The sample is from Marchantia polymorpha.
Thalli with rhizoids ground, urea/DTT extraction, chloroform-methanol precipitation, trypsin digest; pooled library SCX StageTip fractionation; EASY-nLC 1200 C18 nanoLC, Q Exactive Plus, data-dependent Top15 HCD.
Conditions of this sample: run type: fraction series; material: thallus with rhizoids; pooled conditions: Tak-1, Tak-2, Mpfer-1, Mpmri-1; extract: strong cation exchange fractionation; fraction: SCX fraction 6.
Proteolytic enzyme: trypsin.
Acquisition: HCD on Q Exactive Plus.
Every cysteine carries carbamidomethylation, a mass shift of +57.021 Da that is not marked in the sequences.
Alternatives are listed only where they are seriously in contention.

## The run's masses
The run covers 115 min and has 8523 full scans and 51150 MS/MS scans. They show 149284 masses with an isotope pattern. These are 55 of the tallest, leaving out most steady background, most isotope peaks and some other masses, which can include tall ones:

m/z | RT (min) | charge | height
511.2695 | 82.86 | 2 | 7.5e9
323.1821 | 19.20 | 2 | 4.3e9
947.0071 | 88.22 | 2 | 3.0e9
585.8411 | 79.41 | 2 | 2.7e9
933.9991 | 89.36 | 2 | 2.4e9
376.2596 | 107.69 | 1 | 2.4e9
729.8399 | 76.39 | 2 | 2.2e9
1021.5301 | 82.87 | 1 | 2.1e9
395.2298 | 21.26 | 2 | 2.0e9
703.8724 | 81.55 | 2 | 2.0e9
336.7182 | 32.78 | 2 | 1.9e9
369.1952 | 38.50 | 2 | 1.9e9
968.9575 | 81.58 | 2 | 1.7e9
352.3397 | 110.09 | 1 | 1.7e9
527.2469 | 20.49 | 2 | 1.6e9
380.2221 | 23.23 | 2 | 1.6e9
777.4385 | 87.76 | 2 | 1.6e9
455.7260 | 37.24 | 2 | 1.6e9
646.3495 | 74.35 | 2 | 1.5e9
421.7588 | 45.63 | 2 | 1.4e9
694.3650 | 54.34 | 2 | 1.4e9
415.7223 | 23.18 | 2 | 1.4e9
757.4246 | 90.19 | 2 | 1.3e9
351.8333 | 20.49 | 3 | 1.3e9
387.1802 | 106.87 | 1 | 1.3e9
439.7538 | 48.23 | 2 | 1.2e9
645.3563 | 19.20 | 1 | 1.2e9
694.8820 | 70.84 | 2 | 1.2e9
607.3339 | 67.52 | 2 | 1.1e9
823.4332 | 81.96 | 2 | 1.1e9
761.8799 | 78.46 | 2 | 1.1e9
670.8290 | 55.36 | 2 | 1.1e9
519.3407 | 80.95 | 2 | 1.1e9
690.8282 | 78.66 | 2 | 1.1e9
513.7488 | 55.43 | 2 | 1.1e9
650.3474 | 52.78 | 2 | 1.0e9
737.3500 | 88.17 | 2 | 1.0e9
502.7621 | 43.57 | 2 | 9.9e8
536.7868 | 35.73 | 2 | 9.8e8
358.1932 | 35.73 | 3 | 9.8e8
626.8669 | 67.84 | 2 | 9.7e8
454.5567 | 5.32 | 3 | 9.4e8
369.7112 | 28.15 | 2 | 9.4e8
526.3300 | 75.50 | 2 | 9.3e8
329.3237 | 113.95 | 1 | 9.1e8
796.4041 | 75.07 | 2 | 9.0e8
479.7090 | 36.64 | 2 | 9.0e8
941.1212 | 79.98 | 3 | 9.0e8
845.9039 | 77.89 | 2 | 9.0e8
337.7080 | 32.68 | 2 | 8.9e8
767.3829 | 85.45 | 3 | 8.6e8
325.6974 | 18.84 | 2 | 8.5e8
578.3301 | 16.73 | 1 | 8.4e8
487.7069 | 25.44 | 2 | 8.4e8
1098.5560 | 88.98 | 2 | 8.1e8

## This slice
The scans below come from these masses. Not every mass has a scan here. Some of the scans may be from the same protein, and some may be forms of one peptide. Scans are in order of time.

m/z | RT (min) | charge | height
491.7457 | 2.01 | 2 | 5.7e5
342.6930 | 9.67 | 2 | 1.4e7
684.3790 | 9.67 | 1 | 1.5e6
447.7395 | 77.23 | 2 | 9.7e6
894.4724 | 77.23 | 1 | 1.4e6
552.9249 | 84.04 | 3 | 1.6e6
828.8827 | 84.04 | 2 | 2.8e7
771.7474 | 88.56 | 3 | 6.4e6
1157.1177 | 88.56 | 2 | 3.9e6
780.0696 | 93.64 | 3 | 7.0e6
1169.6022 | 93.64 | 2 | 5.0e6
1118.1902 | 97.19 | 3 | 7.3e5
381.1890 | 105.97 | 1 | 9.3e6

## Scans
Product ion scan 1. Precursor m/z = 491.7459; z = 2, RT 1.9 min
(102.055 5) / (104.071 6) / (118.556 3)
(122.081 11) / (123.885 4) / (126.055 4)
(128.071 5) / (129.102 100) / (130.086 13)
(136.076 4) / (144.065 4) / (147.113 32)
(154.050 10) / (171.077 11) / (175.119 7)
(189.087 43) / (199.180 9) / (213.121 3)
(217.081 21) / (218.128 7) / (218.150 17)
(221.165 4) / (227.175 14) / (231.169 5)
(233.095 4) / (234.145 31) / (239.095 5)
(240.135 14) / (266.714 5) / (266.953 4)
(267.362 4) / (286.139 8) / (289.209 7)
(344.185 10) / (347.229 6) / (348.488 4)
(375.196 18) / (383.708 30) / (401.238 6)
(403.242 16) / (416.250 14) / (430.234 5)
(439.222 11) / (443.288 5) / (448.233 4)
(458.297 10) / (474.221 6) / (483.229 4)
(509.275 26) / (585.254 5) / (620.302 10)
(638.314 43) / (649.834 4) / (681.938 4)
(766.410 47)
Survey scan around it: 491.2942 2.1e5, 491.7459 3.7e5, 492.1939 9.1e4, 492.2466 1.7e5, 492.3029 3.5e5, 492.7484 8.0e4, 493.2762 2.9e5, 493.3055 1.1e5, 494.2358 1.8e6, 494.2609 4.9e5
Possible sequences:
* SEEKQFSK 40%
* SEKEQFSK 20%
The peaks leave doubt about the order of one residue pair.
Source protein: Uncharacterized protein (AXG93_3954s1110, A0A176VM79), if the peptide is right
Explained peaks (best match): {"imm E": 102.06, "y1-H2O": 129.10, "y1-NH3": 130.09, "y1": 147.11, "a2": 189.09, "b2": 217.08, "y2": 234.15, "y6-NH3 2+": 375.20, "y6 2+": 383.71, "y7-H2O 2+": 439.22, "y7 2+": 448.23, "b4": 474.22, "prec-NH3 2+": 483.23, "y4": 509.28, "b5-NH3": 585.25, "y6": 766.41}

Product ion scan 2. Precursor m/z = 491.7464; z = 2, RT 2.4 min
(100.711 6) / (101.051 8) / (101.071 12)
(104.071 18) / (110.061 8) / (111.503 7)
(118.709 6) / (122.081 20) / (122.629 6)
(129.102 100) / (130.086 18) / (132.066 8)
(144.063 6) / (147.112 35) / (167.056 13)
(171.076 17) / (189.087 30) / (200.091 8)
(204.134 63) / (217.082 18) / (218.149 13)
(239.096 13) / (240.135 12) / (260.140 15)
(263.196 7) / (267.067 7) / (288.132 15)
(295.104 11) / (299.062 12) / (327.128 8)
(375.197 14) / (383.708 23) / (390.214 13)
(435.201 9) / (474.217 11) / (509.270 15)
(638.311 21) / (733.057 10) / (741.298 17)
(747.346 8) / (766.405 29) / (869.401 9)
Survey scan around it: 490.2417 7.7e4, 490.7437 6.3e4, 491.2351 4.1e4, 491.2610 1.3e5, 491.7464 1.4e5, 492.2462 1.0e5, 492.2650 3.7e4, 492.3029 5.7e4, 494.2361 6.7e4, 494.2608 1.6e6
Possible sequences:
* SEEKQFSK 30%
Source protein: Uncharacterized protein (AXG93_3954s1110, A0A176VM79), if the peptide is right
Explained peaks: {"imm Q": 101.07, "y1-H2O": 129.10, "y1-NH3": 130.09, "y1": 147.11, "a2": 189.09, "b2": 217.08, "y6-NH3 2+": 375.20, "y6 2+": 383.71, "b4": 474.22, "y4": 509.27, "y6": 766.41}

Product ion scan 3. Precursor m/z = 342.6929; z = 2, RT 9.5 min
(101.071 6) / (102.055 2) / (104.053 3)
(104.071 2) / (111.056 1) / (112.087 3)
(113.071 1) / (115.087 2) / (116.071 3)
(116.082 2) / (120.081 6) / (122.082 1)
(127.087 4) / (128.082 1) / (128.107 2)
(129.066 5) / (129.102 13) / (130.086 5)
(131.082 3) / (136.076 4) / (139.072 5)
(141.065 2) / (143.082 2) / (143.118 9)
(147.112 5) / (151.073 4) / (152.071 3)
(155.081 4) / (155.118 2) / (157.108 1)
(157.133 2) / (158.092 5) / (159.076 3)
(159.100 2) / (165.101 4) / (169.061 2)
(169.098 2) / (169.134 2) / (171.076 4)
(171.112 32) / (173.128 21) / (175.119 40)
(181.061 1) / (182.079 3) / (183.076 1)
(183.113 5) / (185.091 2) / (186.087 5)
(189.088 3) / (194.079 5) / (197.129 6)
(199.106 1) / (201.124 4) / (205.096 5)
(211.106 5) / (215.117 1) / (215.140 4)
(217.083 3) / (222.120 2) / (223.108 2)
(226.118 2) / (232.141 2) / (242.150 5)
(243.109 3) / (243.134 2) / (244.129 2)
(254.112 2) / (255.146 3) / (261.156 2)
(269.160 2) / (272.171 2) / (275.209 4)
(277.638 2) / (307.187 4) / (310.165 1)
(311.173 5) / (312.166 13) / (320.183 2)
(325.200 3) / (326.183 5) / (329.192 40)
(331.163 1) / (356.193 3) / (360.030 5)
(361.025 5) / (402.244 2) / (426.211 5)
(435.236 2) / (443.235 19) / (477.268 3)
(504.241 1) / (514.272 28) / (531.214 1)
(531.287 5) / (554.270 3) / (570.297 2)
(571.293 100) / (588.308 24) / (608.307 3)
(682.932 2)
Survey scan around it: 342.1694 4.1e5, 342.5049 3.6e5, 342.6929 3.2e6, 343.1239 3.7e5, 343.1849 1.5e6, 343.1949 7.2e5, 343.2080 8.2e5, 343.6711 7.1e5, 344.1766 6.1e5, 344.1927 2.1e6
Possible sequences:
* LGANPGR 99%
Source protein: Haloacid dehalogenase-like hydrolase domain-containing protein (AXG93_3218s1170, A0A176WJB6)
Explained peaks: {"int(GA-CO)": 101.07, "imm R-NH3": 112.09, "int(PG-CO)": 127.09, "int(GA)": 129.07, "a2": 143.12, "int(PG)": 155.08, "y1-H2O": 157.11, "y1-NH3": 158.09, "b2": 171.11, "y1": 175.12, "int(AN)": 186.09, "y4 2+": 222.12, "y2": 232.14, "b3": 242.15, "int(GAN)": 243.11, "y6-NH3 2+": 277.64, "y3-NH3": 312.17, "y3": 329.19, "b4": 356.19, "y4-NH3": 426.21, "b5-H2O": 435.24, "y4": 443.24, "y5": 514.27, "y6-NH3": 554.27, "y6": 571.29}

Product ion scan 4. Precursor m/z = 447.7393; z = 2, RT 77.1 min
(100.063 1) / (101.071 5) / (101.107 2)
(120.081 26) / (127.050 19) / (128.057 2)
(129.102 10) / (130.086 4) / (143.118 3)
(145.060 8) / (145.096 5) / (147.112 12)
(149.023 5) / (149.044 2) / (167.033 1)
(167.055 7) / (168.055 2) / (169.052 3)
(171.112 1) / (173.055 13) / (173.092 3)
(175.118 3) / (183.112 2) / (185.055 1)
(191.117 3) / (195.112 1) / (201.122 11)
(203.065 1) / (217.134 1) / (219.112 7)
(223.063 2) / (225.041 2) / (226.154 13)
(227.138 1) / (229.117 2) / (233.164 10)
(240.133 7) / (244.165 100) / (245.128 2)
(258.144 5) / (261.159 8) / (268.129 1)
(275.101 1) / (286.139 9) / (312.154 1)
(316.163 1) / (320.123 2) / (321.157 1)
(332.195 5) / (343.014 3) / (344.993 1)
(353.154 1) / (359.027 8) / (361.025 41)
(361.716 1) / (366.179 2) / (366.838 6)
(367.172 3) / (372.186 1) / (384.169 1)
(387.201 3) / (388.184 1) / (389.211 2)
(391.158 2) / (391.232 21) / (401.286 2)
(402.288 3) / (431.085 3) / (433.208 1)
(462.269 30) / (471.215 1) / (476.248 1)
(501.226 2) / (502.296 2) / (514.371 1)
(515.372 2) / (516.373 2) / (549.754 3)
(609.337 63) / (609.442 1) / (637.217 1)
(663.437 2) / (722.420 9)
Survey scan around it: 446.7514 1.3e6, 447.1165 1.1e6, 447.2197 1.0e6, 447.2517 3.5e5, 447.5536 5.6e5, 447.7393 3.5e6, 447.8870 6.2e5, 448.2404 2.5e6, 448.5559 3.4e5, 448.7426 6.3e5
Possible sequences:
* GDIFAFPK 99%
Source protein: Germin-like protein (AXG93_2931s1030, A0A176VWY8)
Explained peaks: {"imm K": 101.11, "imm F": 120.08, "y1-H2O": 129.10, "y1-NH3": 130.09, "a2": 145.06, "y1": 147.11, "b2": 173.06, "int(FA-CO)": 191.12, "int(DI-CO)": 201.12, "int(FP-CO)": 217.13, "int(FA)": 219.11, "y2-H2O": 226.15, "y2-NH3": 227.14, "int(DI)": 229.12, "int(IF-CO)": 233.16, "y2": 244.17, "int(FP)": 245.13, "a3": 258.14, "int(IF)": 261.16, "b3-H2O": 268.13, "b3": 286.14, "int(AFP)": 316.16, "int(IFA)": 332.20, "y6 2+": 361.72, "int(FAF)": 366.18, "y3": 391.23, "b4": 433.21, "y4": 462.27, "y5": 609.34, "y6": 722.42}

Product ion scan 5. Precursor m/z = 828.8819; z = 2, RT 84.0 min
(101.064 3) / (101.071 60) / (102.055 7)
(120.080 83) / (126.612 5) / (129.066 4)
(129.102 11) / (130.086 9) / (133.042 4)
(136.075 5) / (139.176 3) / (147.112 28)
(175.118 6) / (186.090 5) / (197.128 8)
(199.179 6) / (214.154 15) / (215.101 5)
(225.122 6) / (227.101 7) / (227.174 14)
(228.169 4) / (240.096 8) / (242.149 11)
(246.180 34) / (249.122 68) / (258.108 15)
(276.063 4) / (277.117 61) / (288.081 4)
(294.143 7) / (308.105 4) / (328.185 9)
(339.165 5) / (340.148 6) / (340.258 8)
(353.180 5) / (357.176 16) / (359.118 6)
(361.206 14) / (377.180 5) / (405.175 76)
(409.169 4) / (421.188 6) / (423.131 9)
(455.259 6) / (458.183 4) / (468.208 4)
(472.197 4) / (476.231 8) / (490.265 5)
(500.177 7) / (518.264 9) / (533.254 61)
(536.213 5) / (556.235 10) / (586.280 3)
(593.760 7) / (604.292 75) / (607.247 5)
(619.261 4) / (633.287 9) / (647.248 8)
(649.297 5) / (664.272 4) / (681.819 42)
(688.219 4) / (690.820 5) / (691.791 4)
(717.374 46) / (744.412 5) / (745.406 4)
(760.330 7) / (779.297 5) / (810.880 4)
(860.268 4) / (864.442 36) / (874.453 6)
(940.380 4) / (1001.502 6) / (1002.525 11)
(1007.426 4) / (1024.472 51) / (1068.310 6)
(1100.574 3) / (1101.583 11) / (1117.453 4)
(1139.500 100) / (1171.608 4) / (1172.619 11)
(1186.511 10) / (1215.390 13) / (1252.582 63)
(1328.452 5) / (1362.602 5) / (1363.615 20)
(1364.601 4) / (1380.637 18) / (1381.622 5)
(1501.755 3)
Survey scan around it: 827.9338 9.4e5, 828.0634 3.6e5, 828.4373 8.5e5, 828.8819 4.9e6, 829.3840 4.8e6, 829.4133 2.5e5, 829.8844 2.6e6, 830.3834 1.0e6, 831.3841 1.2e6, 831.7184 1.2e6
Possible sequences:
* FEQLDCFLAGDDVK 99%
Source protein: Haloacid dehalogenase-like hydrolase domain-containing protein (AXG93_3218s1170, A0A176WJB6)
Explained peaks: {"imm Q": 101.07, "imm E": 102.06, "imm F": 120.08, "int(AG)": 129.07, "y1-H2O": 129.10, "y1-NH3": 130.09, "imm C(cam)": 133.04, "y1": 147.11, "int(QL-CO)": 214.15, "int(DV)": 215.10, "y2-H2O": 228.17, "int(EQ-H2O)": 240.10, "int(QL)": 242.15, "y2": 246.18, "a2": 249.12, "int(EQ)": 258.11, "int(DC)": 276.06, "b2": 277.12, "int(GDD)": 288.08, "int(CF)": 308.11, "int(QLD)": 357.18, "int(AGDD)": 359.12, "y3": 361.21, "a3": 377.18, "b3": 405.18, "int(CFL)": 421.19, "int(DCF)": 423.13, "y4": 476.23, "a4": 490.27, "b4": 518.26, "y5": 533.25, "int(LDCF)": 536.21, "y6-H2O": 586.28, "y6": 604.29, "b5": 633.29, "y12-H2O 2+": 681.82, "y12 2+": 690.82, "y7": 717.37, "y8": 864.44, "b7": 940.38, "y9": 1024.47, "y10": 1139.50, "y11": 1252.58, "y12-NH3": 1363.62, "y12": 1380.64}

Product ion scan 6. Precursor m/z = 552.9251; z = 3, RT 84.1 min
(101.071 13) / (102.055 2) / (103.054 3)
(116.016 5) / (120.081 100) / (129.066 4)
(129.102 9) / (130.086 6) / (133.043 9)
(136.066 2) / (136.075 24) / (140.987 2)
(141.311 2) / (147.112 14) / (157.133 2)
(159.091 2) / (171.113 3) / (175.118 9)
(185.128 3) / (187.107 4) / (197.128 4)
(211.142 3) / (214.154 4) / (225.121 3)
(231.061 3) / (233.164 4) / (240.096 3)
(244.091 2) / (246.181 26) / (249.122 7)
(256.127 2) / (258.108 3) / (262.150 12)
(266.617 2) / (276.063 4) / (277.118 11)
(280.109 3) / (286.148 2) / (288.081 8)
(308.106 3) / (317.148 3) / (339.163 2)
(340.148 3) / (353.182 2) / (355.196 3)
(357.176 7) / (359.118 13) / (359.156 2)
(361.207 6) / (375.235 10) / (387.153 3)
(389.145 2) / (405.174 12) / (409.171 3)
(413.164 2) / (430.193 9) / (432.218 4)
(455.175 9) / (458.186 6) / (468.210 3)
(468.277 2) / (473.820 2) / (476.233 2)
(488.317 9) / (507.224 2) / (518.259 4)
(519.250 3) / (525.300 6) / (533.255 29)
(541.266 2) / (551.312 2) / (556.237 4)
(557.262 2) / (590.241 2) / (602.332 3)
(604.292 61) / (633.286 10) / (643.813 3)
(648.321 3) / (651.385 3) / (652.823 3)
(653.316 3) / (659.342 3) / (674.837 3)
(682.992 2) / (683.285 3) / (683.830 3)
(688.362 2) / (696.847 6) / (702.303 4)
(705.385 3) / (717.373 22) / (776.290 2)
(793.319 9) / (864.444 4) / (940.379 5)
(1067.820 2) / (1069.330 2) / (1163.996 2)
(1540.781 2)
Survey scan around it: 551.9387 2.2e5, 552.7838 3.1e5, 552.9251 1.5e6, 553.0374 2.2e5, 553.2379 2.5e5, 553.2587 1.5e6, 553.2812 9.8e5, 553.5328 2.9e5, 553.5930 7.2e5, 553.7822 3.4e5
Same neutral mass as scan 5, at another charge and at about the same time. Shared peaks include scan 5's y1, y2, y3, y4, y5, y6, y7 and y8.
Possible sequences:
* FEQLDCFLAGDDVK 99%
Source protein: Haloacid dehalogenase-like hydrolase domain-containing protein (AXG93_3218s1170, A0A176WJB6)
Explained peaks: {"imm Q": 101.07, "imm E": 102.06, "imm F": 120.08, "int(AG)": 129.07, "y1-H2O": 129.10, "y1-NH3": 130.09, "imm C(cam)": 133.04, "y1": 147.11, "int(LA-CO)": 157.13, "int(LA)": 185.13, "int(DD)": 231.06, "int(EQ-H2O)": 240.10, "int(AGD)": 244.09, "y2": 246.18, "a2": 249.12, "int(EQ)": 258.11, "int(DC)": 276.06, "b2": 277.12, "int(CF-CO)": 280.11, "int(GDD)": 288.08, "int(CF)": 308.11, "int(QLD)": 357.18, "int(AGDD)": 359.12, "y3": 361.21, "int(GDDV)": 387.15, "int(LDC)": 389.15, "b3": 405.17, "y4": 476.23, "b4": 518.26, "y5": 533.26, "y6": 604.29, "b5": 633.29, "y7": 717.37, "b6-NH3": 776.29, "b6": 793.32, "y8": 864.44, "b7": 940.38}

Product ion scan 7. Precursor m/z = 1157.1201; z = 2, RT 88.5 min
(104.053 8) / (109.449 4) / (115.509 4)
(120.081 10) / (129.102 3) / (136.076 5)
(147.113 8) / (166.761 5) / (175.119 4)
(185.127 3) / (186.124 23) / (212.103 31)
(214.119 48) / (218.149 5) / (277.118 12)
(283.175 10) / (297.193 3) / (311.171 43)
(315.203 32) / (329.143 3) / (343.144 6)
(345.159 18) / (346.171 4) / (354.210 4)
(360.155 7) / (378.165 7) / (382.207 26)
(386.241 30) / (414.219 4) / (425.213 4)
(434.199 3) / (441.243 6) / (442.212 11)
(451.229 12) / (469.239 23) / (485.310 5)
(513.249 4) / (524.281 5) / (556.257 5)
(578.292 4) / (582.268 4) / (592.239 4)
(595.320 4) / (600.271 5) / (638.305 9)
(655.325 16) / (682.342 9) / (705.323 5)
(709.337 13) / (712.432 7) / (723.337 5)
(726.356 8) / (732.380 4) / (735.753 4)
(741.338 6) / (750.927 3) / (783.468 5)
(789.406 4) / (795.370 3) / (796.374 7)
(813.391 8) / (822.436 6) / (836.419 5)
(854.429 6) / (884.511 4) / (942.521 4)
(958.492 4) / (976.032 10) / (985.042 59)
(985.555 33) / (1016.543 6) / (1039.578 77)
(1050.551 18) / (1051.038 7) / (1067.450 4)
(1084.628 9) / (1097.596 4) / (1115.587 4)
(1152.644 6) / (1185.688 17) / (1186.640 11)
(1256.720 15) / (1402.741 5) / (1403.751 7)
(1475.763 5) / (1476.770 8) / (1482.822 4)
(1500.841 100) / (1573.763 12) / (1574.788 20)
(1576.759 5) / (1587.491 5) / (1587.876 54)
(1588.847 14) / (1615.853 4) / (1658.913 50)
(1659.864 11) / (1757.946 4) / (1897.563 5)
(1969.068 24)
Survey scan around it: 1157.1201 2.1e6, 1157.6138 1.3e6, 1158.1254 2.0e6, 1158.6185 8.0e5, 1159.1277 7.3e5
Possible sequences:
* NVMPNVASPFATVTTANLVAPAK 99%
Source protein: Germin-like protein (AXG93_2931s1030, A0A176VWY8)
Explained peaks: {"imm M": 104.05, "imm F": 120.08, "y1-H2O": 129.10, "y1": 147.11, "a2": 186.12, "int(PN)": 212.10, "b2": 214.12, "y2": 218.15, "y3-H2O": 297.19, "int(PNV)": 311.17, "y3": 315.20, "int(MPN)": 343.14, "b3": 345.16, "int(PNVA)": 382.21, "y4": 386.24, "a4": 414.22, "b4": 442.21, "int(PNVAS)": 469.24, "y5": 485.31, "b5": 556.26, "b6-NH3": 638.31, "b6": 655.33, "b7-NH3": 709.34, "y7": 712.43, "b7": 726.36, "y15 2+": 750.93, "y8": 783.47, "b8-H2O": 795.37, "b8-NH3": 796.37, "b8": 813.39, "y9": 884.51, "y20-H2O 2+": 976.03, "y20 2+": 985.04, "y10": 985.56, "y21 2+": 1050.55, "y11": 1084.63, "y12": 1185.69, "y13": 1256.72, "y15-H2O": 1482.82, "y15": 1500.84, "y16": 1587.88, "y17": 1658.91, "y18": 1757.95, "y20": 1969.07}

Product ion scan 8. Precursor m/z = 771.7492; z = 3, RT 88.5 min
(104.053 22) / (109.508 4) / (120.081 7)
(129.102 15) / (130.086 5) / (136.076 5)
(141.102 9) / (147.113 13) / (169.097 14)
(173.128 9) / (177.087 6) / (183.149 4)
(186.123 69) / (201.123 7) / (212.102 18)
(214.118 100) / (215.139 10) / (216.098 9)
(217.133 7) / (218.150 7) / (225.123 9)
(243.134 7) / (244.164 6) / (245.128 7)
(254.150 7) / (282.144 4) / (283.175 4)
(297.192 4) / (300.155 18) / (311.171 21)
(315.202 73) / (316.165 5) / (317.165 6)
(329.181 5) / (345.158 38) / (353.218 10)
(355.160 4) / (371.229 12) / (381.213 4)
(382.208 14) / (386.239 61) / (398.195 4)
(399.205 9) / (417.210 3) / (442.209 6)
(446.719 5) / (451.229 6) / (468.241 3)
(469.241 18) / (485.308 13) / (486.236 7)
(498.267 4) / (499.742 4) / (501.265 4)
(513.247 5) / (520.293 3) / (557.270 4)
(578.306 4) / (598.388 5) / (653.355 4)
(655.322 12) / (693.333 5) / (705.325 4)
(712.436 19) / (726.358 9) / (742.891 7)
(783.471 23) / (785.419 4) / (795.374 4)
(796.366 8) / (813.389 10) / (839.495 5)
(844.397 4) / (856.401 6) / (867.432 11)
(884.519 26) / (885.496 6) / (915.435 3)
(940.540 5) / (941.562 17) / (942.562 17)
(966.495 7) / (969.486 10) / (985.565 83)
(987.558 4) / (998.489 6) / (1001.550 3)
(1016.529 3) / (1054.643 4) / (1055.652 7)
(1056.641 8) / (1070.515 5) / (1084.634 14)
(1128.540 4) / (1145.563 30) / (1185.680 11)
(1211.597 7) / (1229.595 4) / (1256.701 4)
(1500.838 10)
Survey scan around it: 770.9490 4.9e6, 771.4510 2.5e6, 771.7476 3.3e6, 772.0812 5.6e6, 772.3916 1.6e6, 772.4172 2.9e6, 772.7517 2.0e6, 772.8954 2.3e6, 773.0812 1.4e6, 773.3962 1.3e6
The same neutral mass as scan 7, in a different charge state and at about the same time. The peaks in common include that scan's y5, y7, y8, y9, y10, y11, y12 and y15.
Possible sequences:
* NVMPNVASPFATVTTANLVAPAK 99%
Source protein: Germin-like protein (AXG93_2931s1030, A0A176VWY8)
Explained peaks: {"imm M": 104.05, "imm F": 120.08, "y1-H2O": 129.10, "y1-NH3": 130.09, "int(AP-CO)": 141.10, "y1": 147.11, "int(AP)": 169.10, "a2": 186.12, "y2-NH3": 201.12, "int(PN)": 212.10, "b2": 214.12, "int(PF-CO)": 217.13, "y2": 218.15, "int(PF)": 245.13, "y3-H2O": 297.19, "int(PNV)": 311.17, "y3": 315.20, "int(PFA)": 316.17, "a3": 317.17, "b3": 345.16, "int(PNVA)": 382.21, "y4": 386.24, "int(PFAT)": 417.21, "b4": 442.21, "int(PNVAS)": 469.24, "y5": 485.31, "y6": 598.39, "b6": 655.32, "y7": 712.44, "b7": 726.36, "y8": 783.47, "b8-H2O": 795.37, "b8-NH3": 796.37, "b8": 813.39, "y9": 884.52, "y10": 985.57, "y11": 1084.63, "b11": 1128.54, "y12": 1185.68, "b12": 1229.60, "y15": 1500.84}

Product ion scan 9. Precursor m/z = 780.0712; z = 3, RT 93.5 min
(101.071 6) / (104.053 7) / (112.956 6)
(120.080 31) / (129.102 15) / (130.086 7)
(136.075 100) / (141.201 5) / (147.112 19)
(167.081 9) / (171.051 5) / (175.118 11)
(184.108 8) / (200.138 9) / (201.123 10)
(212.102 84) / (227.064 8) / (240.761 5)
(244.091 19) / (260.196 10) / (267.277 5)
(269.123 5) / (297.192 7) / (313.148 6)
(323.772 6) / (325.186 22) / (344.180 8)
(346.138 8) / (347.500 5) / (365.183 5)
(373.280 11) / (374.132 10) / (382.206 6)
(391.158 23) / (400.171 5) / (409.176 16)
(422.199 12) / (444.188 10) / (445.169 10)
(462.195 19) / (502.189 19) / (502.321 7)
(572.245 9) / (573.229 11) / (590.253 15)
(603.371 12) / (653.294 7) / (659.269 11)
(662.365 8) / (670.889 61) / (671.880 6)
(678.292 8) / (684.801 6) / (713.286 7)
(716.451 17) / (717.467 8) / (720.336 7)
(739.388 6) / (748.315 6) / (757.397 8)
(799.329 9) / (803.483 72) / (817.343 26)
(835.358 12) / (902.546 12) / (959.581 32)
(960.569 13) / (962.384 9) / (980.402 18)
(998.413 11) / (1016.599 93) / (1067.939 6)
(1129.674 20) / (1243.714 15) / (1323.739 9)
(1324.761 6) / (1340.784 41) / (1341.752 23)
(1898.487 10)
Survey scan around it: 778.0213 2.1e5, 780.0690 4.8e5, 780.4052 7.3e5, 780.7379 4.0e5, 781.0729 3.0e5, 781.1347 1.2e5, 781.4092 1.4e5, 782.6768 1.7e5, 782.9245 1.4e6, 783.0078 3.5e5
Possible sequences:
* QDFAGASASYPNLGGVSLTELIK 99%
Source protein: Haloacid dehalogenase-like hydrolase domain-containing protein (AXG93_3218s1170, A0A176WJB6)
Explained peaks: {"a1": 101.07, "imm F": 120.08, "y1-H2O": 129.10, "y1-NH3": 130.09, "imm Y": 136.08, "y1": 147.11, "int(PN-CO)": 184.11, "int(SL)": 201.12, "int(PN)": 212.10, "b2-NH3": 227.06, "b2": 244.09, "y2": 260.20, "int(PNL)": 325.19, "int(LTE)": 344.18, "y3": 373.28, "b3-NH3": 374.13, "int(PNLG)": 382.21, "b3": 391.16, "b4-H2O": 444.19, "b4-NH3": 445.17, "b4": 462.20, "b5-NH3": 502.19, "y4": 502.32, "b6-H2O": 572.25, "b6-NH3": 573.23, "b6": 590.25, "y5": 603.37, "b7-H2O": 659.27, "y13 2+": 670.89, "y6": 716.45, "b8": 748.32, "y7": 803.48, "b9-H2O": 817.34, "b9": 835.36, "y8": 902.55, "y9": 959.58, "b10-H2O": 980.40, "b10": 998.41, "y10": 1016.60, "y11": 1129.67, "y12": 1243.71, "y13-NH3": 1323.74, "y13": 1340.78}

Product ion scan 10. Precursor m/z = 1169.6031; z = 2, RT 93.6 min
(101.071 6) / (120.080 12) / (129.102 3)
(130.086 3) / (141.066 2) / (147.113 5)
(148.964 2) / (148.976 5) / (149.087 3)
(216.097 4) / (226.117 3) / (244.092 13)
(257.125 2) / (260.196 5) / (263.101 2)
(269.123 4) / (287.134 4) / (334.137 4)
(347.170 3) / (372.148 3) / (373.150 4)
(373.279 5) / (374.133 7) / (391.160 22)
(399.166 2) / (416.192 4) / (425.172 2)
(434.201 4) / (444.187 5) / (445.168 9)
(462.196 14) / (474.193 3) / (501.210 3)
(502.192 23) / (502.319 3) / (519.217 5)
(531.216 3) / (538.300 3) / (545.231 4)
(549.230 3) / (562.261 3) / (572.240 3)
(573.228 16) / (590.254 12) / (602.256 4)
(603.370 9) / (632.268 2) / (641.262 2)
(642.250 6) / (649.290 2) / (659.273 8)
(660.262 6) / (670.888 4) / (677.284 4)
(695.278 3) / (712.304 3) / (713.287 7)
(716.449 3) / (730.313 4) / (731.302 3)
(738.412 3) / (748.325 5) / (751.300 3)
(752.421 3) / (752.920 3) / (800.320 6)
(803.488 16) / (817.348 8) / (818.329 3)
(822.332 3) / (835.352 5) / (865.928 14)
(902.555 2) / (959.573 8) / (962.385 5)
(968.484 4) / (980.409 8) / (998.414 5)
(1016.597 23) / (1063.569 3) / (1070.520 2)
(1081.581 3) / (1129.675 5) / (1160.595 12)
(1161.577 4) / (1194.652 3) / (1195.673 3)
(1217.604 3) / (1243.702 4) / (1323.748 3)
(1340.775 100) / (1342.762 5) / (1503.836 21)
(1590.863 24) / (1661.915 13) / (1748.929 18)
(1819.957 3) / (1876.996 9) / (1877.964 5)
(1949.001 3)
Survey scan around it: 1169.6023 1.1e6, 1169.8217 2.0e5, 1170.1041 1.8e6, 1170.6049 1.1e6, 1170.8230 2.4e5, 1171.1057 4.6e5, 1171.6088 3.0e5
The same neutral mass as scan 9, in a different charge state and at about the same time. Shared peaks include that scan's y7, y8, y9, y10, y11, y12, y13 and y13 2+.
Possible sequences:
* QDFAGASASYPNLGGVSLTELIK 99%
Source protein: Haloacid dehalogenase-like hydrolase domain-containing protein (AXG93_3218s1170, A0A176WJB6)
Explained peaks: {"a1": 101.07, "imm F": 120.08, "y1-H2O": 129.10, "y1-NH3": 130.09, "y1": 147.11, "a2": 216.10, "b2": 244.09, "y2": 260.20, "int(DF)": 263.10, "int(AGAS)": 287.13, "int(DFA)": 334.14, "int(FAGA)": 347.17, "b3-H2O": 373.15, "y3": 373.28, "b3-NH3": 374.13, "b3": 391.16, "a4": 434.20, "b4-H2O": 444.19, "b4-NH3": 445.17, "b4": 462.20, "b5-H2O": 501.21, "b5-NH3": 502.19, "y4": 502.32, "b5": 519.22, "a6": 562.26, "b6-H2O": 572.24, "b6-NH3": 573.23, "b6": 590.25, "y5": 603.37, "a7": 649.29, "b7-H2O": 659.27, "b7-NH3": 660.26, "y13 2+": 670.89, "b7": 677.28, "y6": 716.45, "b8-H2O": 730.31, "b8-NH3": 731.30, "b8": 748.33, "y14 2+": 752.42, "y14 2+ isotope": 752.92, "y7": 803.49, "b9-H2O": 817.35, "b9-NH3": 818.33, "b9": 835.35, "y8": 902.56, "y9": 959.57, "b10-H2O": 980.41, "b10": 998.41, "y10": 1016.60, "y11": 1129.68, "prec-H2O 2+": 1160.60, "y12": 1243.70, "y13-NH3": 1323.75, "y13": 1340.78, "y14": 1503.84, "y15": 1590.86, "y16": 1661.92, "y17": 1748.93, "y18": 1819.96, "y19": 1877.00}

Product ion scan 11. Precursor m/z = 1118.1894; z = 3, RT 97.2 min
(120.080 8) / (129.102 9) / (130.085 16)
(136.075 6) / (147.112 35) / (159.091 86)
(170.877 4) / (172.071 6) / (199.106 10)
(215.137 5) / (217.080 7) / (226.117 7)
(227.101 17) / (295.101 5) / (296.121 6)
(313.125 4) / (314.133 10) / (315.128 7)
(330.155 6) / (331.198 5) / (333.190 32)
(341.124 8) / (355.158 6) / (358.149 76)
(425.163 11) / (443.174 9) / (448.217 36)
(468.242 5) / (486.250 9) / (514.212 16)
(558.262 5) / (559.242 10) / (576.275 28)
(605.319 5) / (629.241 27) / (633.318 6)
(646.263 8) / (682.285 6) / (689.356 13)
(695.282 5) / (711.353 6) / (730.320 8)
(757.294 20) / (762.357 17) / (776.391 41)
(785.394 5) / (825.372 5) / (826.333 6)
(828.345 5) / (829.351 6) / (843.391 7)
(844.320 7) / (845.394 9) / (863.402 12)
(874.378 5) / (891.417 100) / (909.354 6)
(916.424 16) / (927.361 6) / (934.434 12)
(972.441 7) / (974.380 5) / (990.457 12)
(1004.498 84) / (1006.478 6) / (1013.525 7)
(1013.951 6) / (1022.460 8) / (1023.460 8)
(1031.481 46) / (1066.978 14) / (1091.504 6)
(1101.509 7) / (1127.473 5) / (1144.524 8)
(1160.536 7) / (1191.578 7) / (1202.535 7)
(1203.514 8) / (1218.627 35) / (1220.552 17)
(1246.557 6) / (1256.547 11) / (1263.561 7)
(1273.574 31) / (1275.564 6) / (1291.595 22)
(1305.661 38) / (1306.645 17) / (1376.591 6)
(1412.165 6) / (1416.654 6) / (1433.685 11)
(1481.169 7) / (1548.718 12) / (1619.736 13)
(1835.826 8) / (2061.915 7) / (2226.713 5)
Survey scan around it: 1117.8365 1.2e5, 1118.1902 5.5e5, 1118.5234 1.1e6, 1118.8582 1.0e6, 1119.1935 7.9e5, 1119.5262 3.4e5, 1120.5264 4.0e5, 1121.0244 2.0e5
Possible sequences:
* NGWPTSSLFETAPESEADQSTLIDSLQDWK 99%
Source protein: Haloacid dehalogenase-like hydrolase domain-containing protein (AXG93_3218s1170, A0A176WJB6)
Explained peaks: {"imm F": 120.08, "y1-H2O": 129.10, "y1-NH3": 130.09, "y1": 147.11, "imm W": 159.09, "b2": 172.07, "int(PT)": 199.11, "int(TL)": 215.14, "int(ES)": 217.08, "int(PE)": 227.10, "int(PES-H2O)": 296.12, "int(PES)": 314.13, "int(ADQ)": 315.13, "a3": 330.16, "y2": 333.19, "b3-NH3": 341.12, "b3": 358.15, "int(PESE)": 443.17, "y3": 448.22, "int(PTSSL)": 486.25, "int(PESEA)": 514.21, "y4-H2O": 558.26, "y4-NH3": 559.24, "y4": 576.28, "int(PESEAD)": 629.24, "int(PTSSLF)": 633.32, "y5": 689.36, "b7": 730.32, "y6": 776.39, "b8": 843.39, "y7": 891.42, "b9": 990.46, "y8": 1004.50, "y18 2+": 1031.48, "b11-H2O": 1202.54, "b11-NH3": 1203.51, "y10": 1218.63, "b11": 1220.55, "y22-H2O 2+": 1246.56, "b12-H2O": 1273.57, "b12": 1291.60, "y11": 1305.66, "y29 2+": 1619.74}

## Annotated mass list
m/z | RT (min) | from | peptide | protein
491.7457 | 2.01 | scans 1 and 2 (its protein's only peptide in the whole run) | SEEKQFSK (only a guess) | Uncharacterized protein (A0A176VM79), if the peptide is right (rests on one peptide)
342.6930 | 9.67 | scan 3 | LGANPGR | Haloacid dehalogenase-like hydrolase domain-containing protein (A0A176WJB6)
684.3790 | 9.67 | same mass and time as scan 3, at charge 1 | LGANPGR | Haloacid dehalogenase-like hydrolase domain-containing protein (A0A176WJB6)
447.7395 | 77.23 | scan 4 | GDIFAFPK | Germin-like protein (A0A176VWY8)
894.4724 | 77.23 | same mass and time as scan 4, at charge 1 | GDIFAFPK | Germin-like protein (A0A176VWY8)
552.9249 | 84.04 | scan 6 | FEQLDCFLAGDDVK | Haloacid dehalogenase-like hydrolase domain-containing protein (A0A176WJB6)
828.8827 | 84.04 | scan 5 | FEQLDCFLAGDDVK | Haloacid dehalogenase-like hydrolase domain-containing protein (A0A176WJB6)
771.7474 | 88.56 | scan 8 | NVMPNVASPFATVTTANLVAPAK | Germin-like protein (A0A176VWY8)
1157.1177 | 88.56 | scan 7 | NVMPNVASPFATVTTANLVAPAK | Germin-like protein (A0A176VWY8)
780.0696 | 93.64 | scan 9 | QDFAGASASYPNLGGVSLTELIK | Haloacid dehalogenase-like hydrolase domain-containing protein (A0A176WJB6)
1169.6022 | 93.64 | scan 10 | QDFAGASASYPNLGGVSLTELIK | Haloacid dehalogenase-like hydrolase domain-containing protein (A0A176WJB6)
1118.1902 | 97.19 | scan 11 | NGWPTSSLFETAPESEADQSTLIDSLQDWK | Haloacid dehalogenase-like hydrolase domain-containing protein (A0A176WJB6)
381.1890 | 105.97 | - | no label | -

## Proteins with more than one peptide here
- Scans 3, 5, 6, 9, 10 and 11: 4 peptides of Haloacid dehalogenase-like hydrolase domain-containing protein (AXG93_3218s1170, A0A176WJB6). These scans cover residues 162-191, 247-260, 276-282 and 314-336 of its 345 residues.
- Scans 4, 7 and 8: 2 peptides of Germin-like protein (AXG93_2931s1030, A0A176VWY8). These scans cover residues 52-74 and 136-143 of its 209 residues.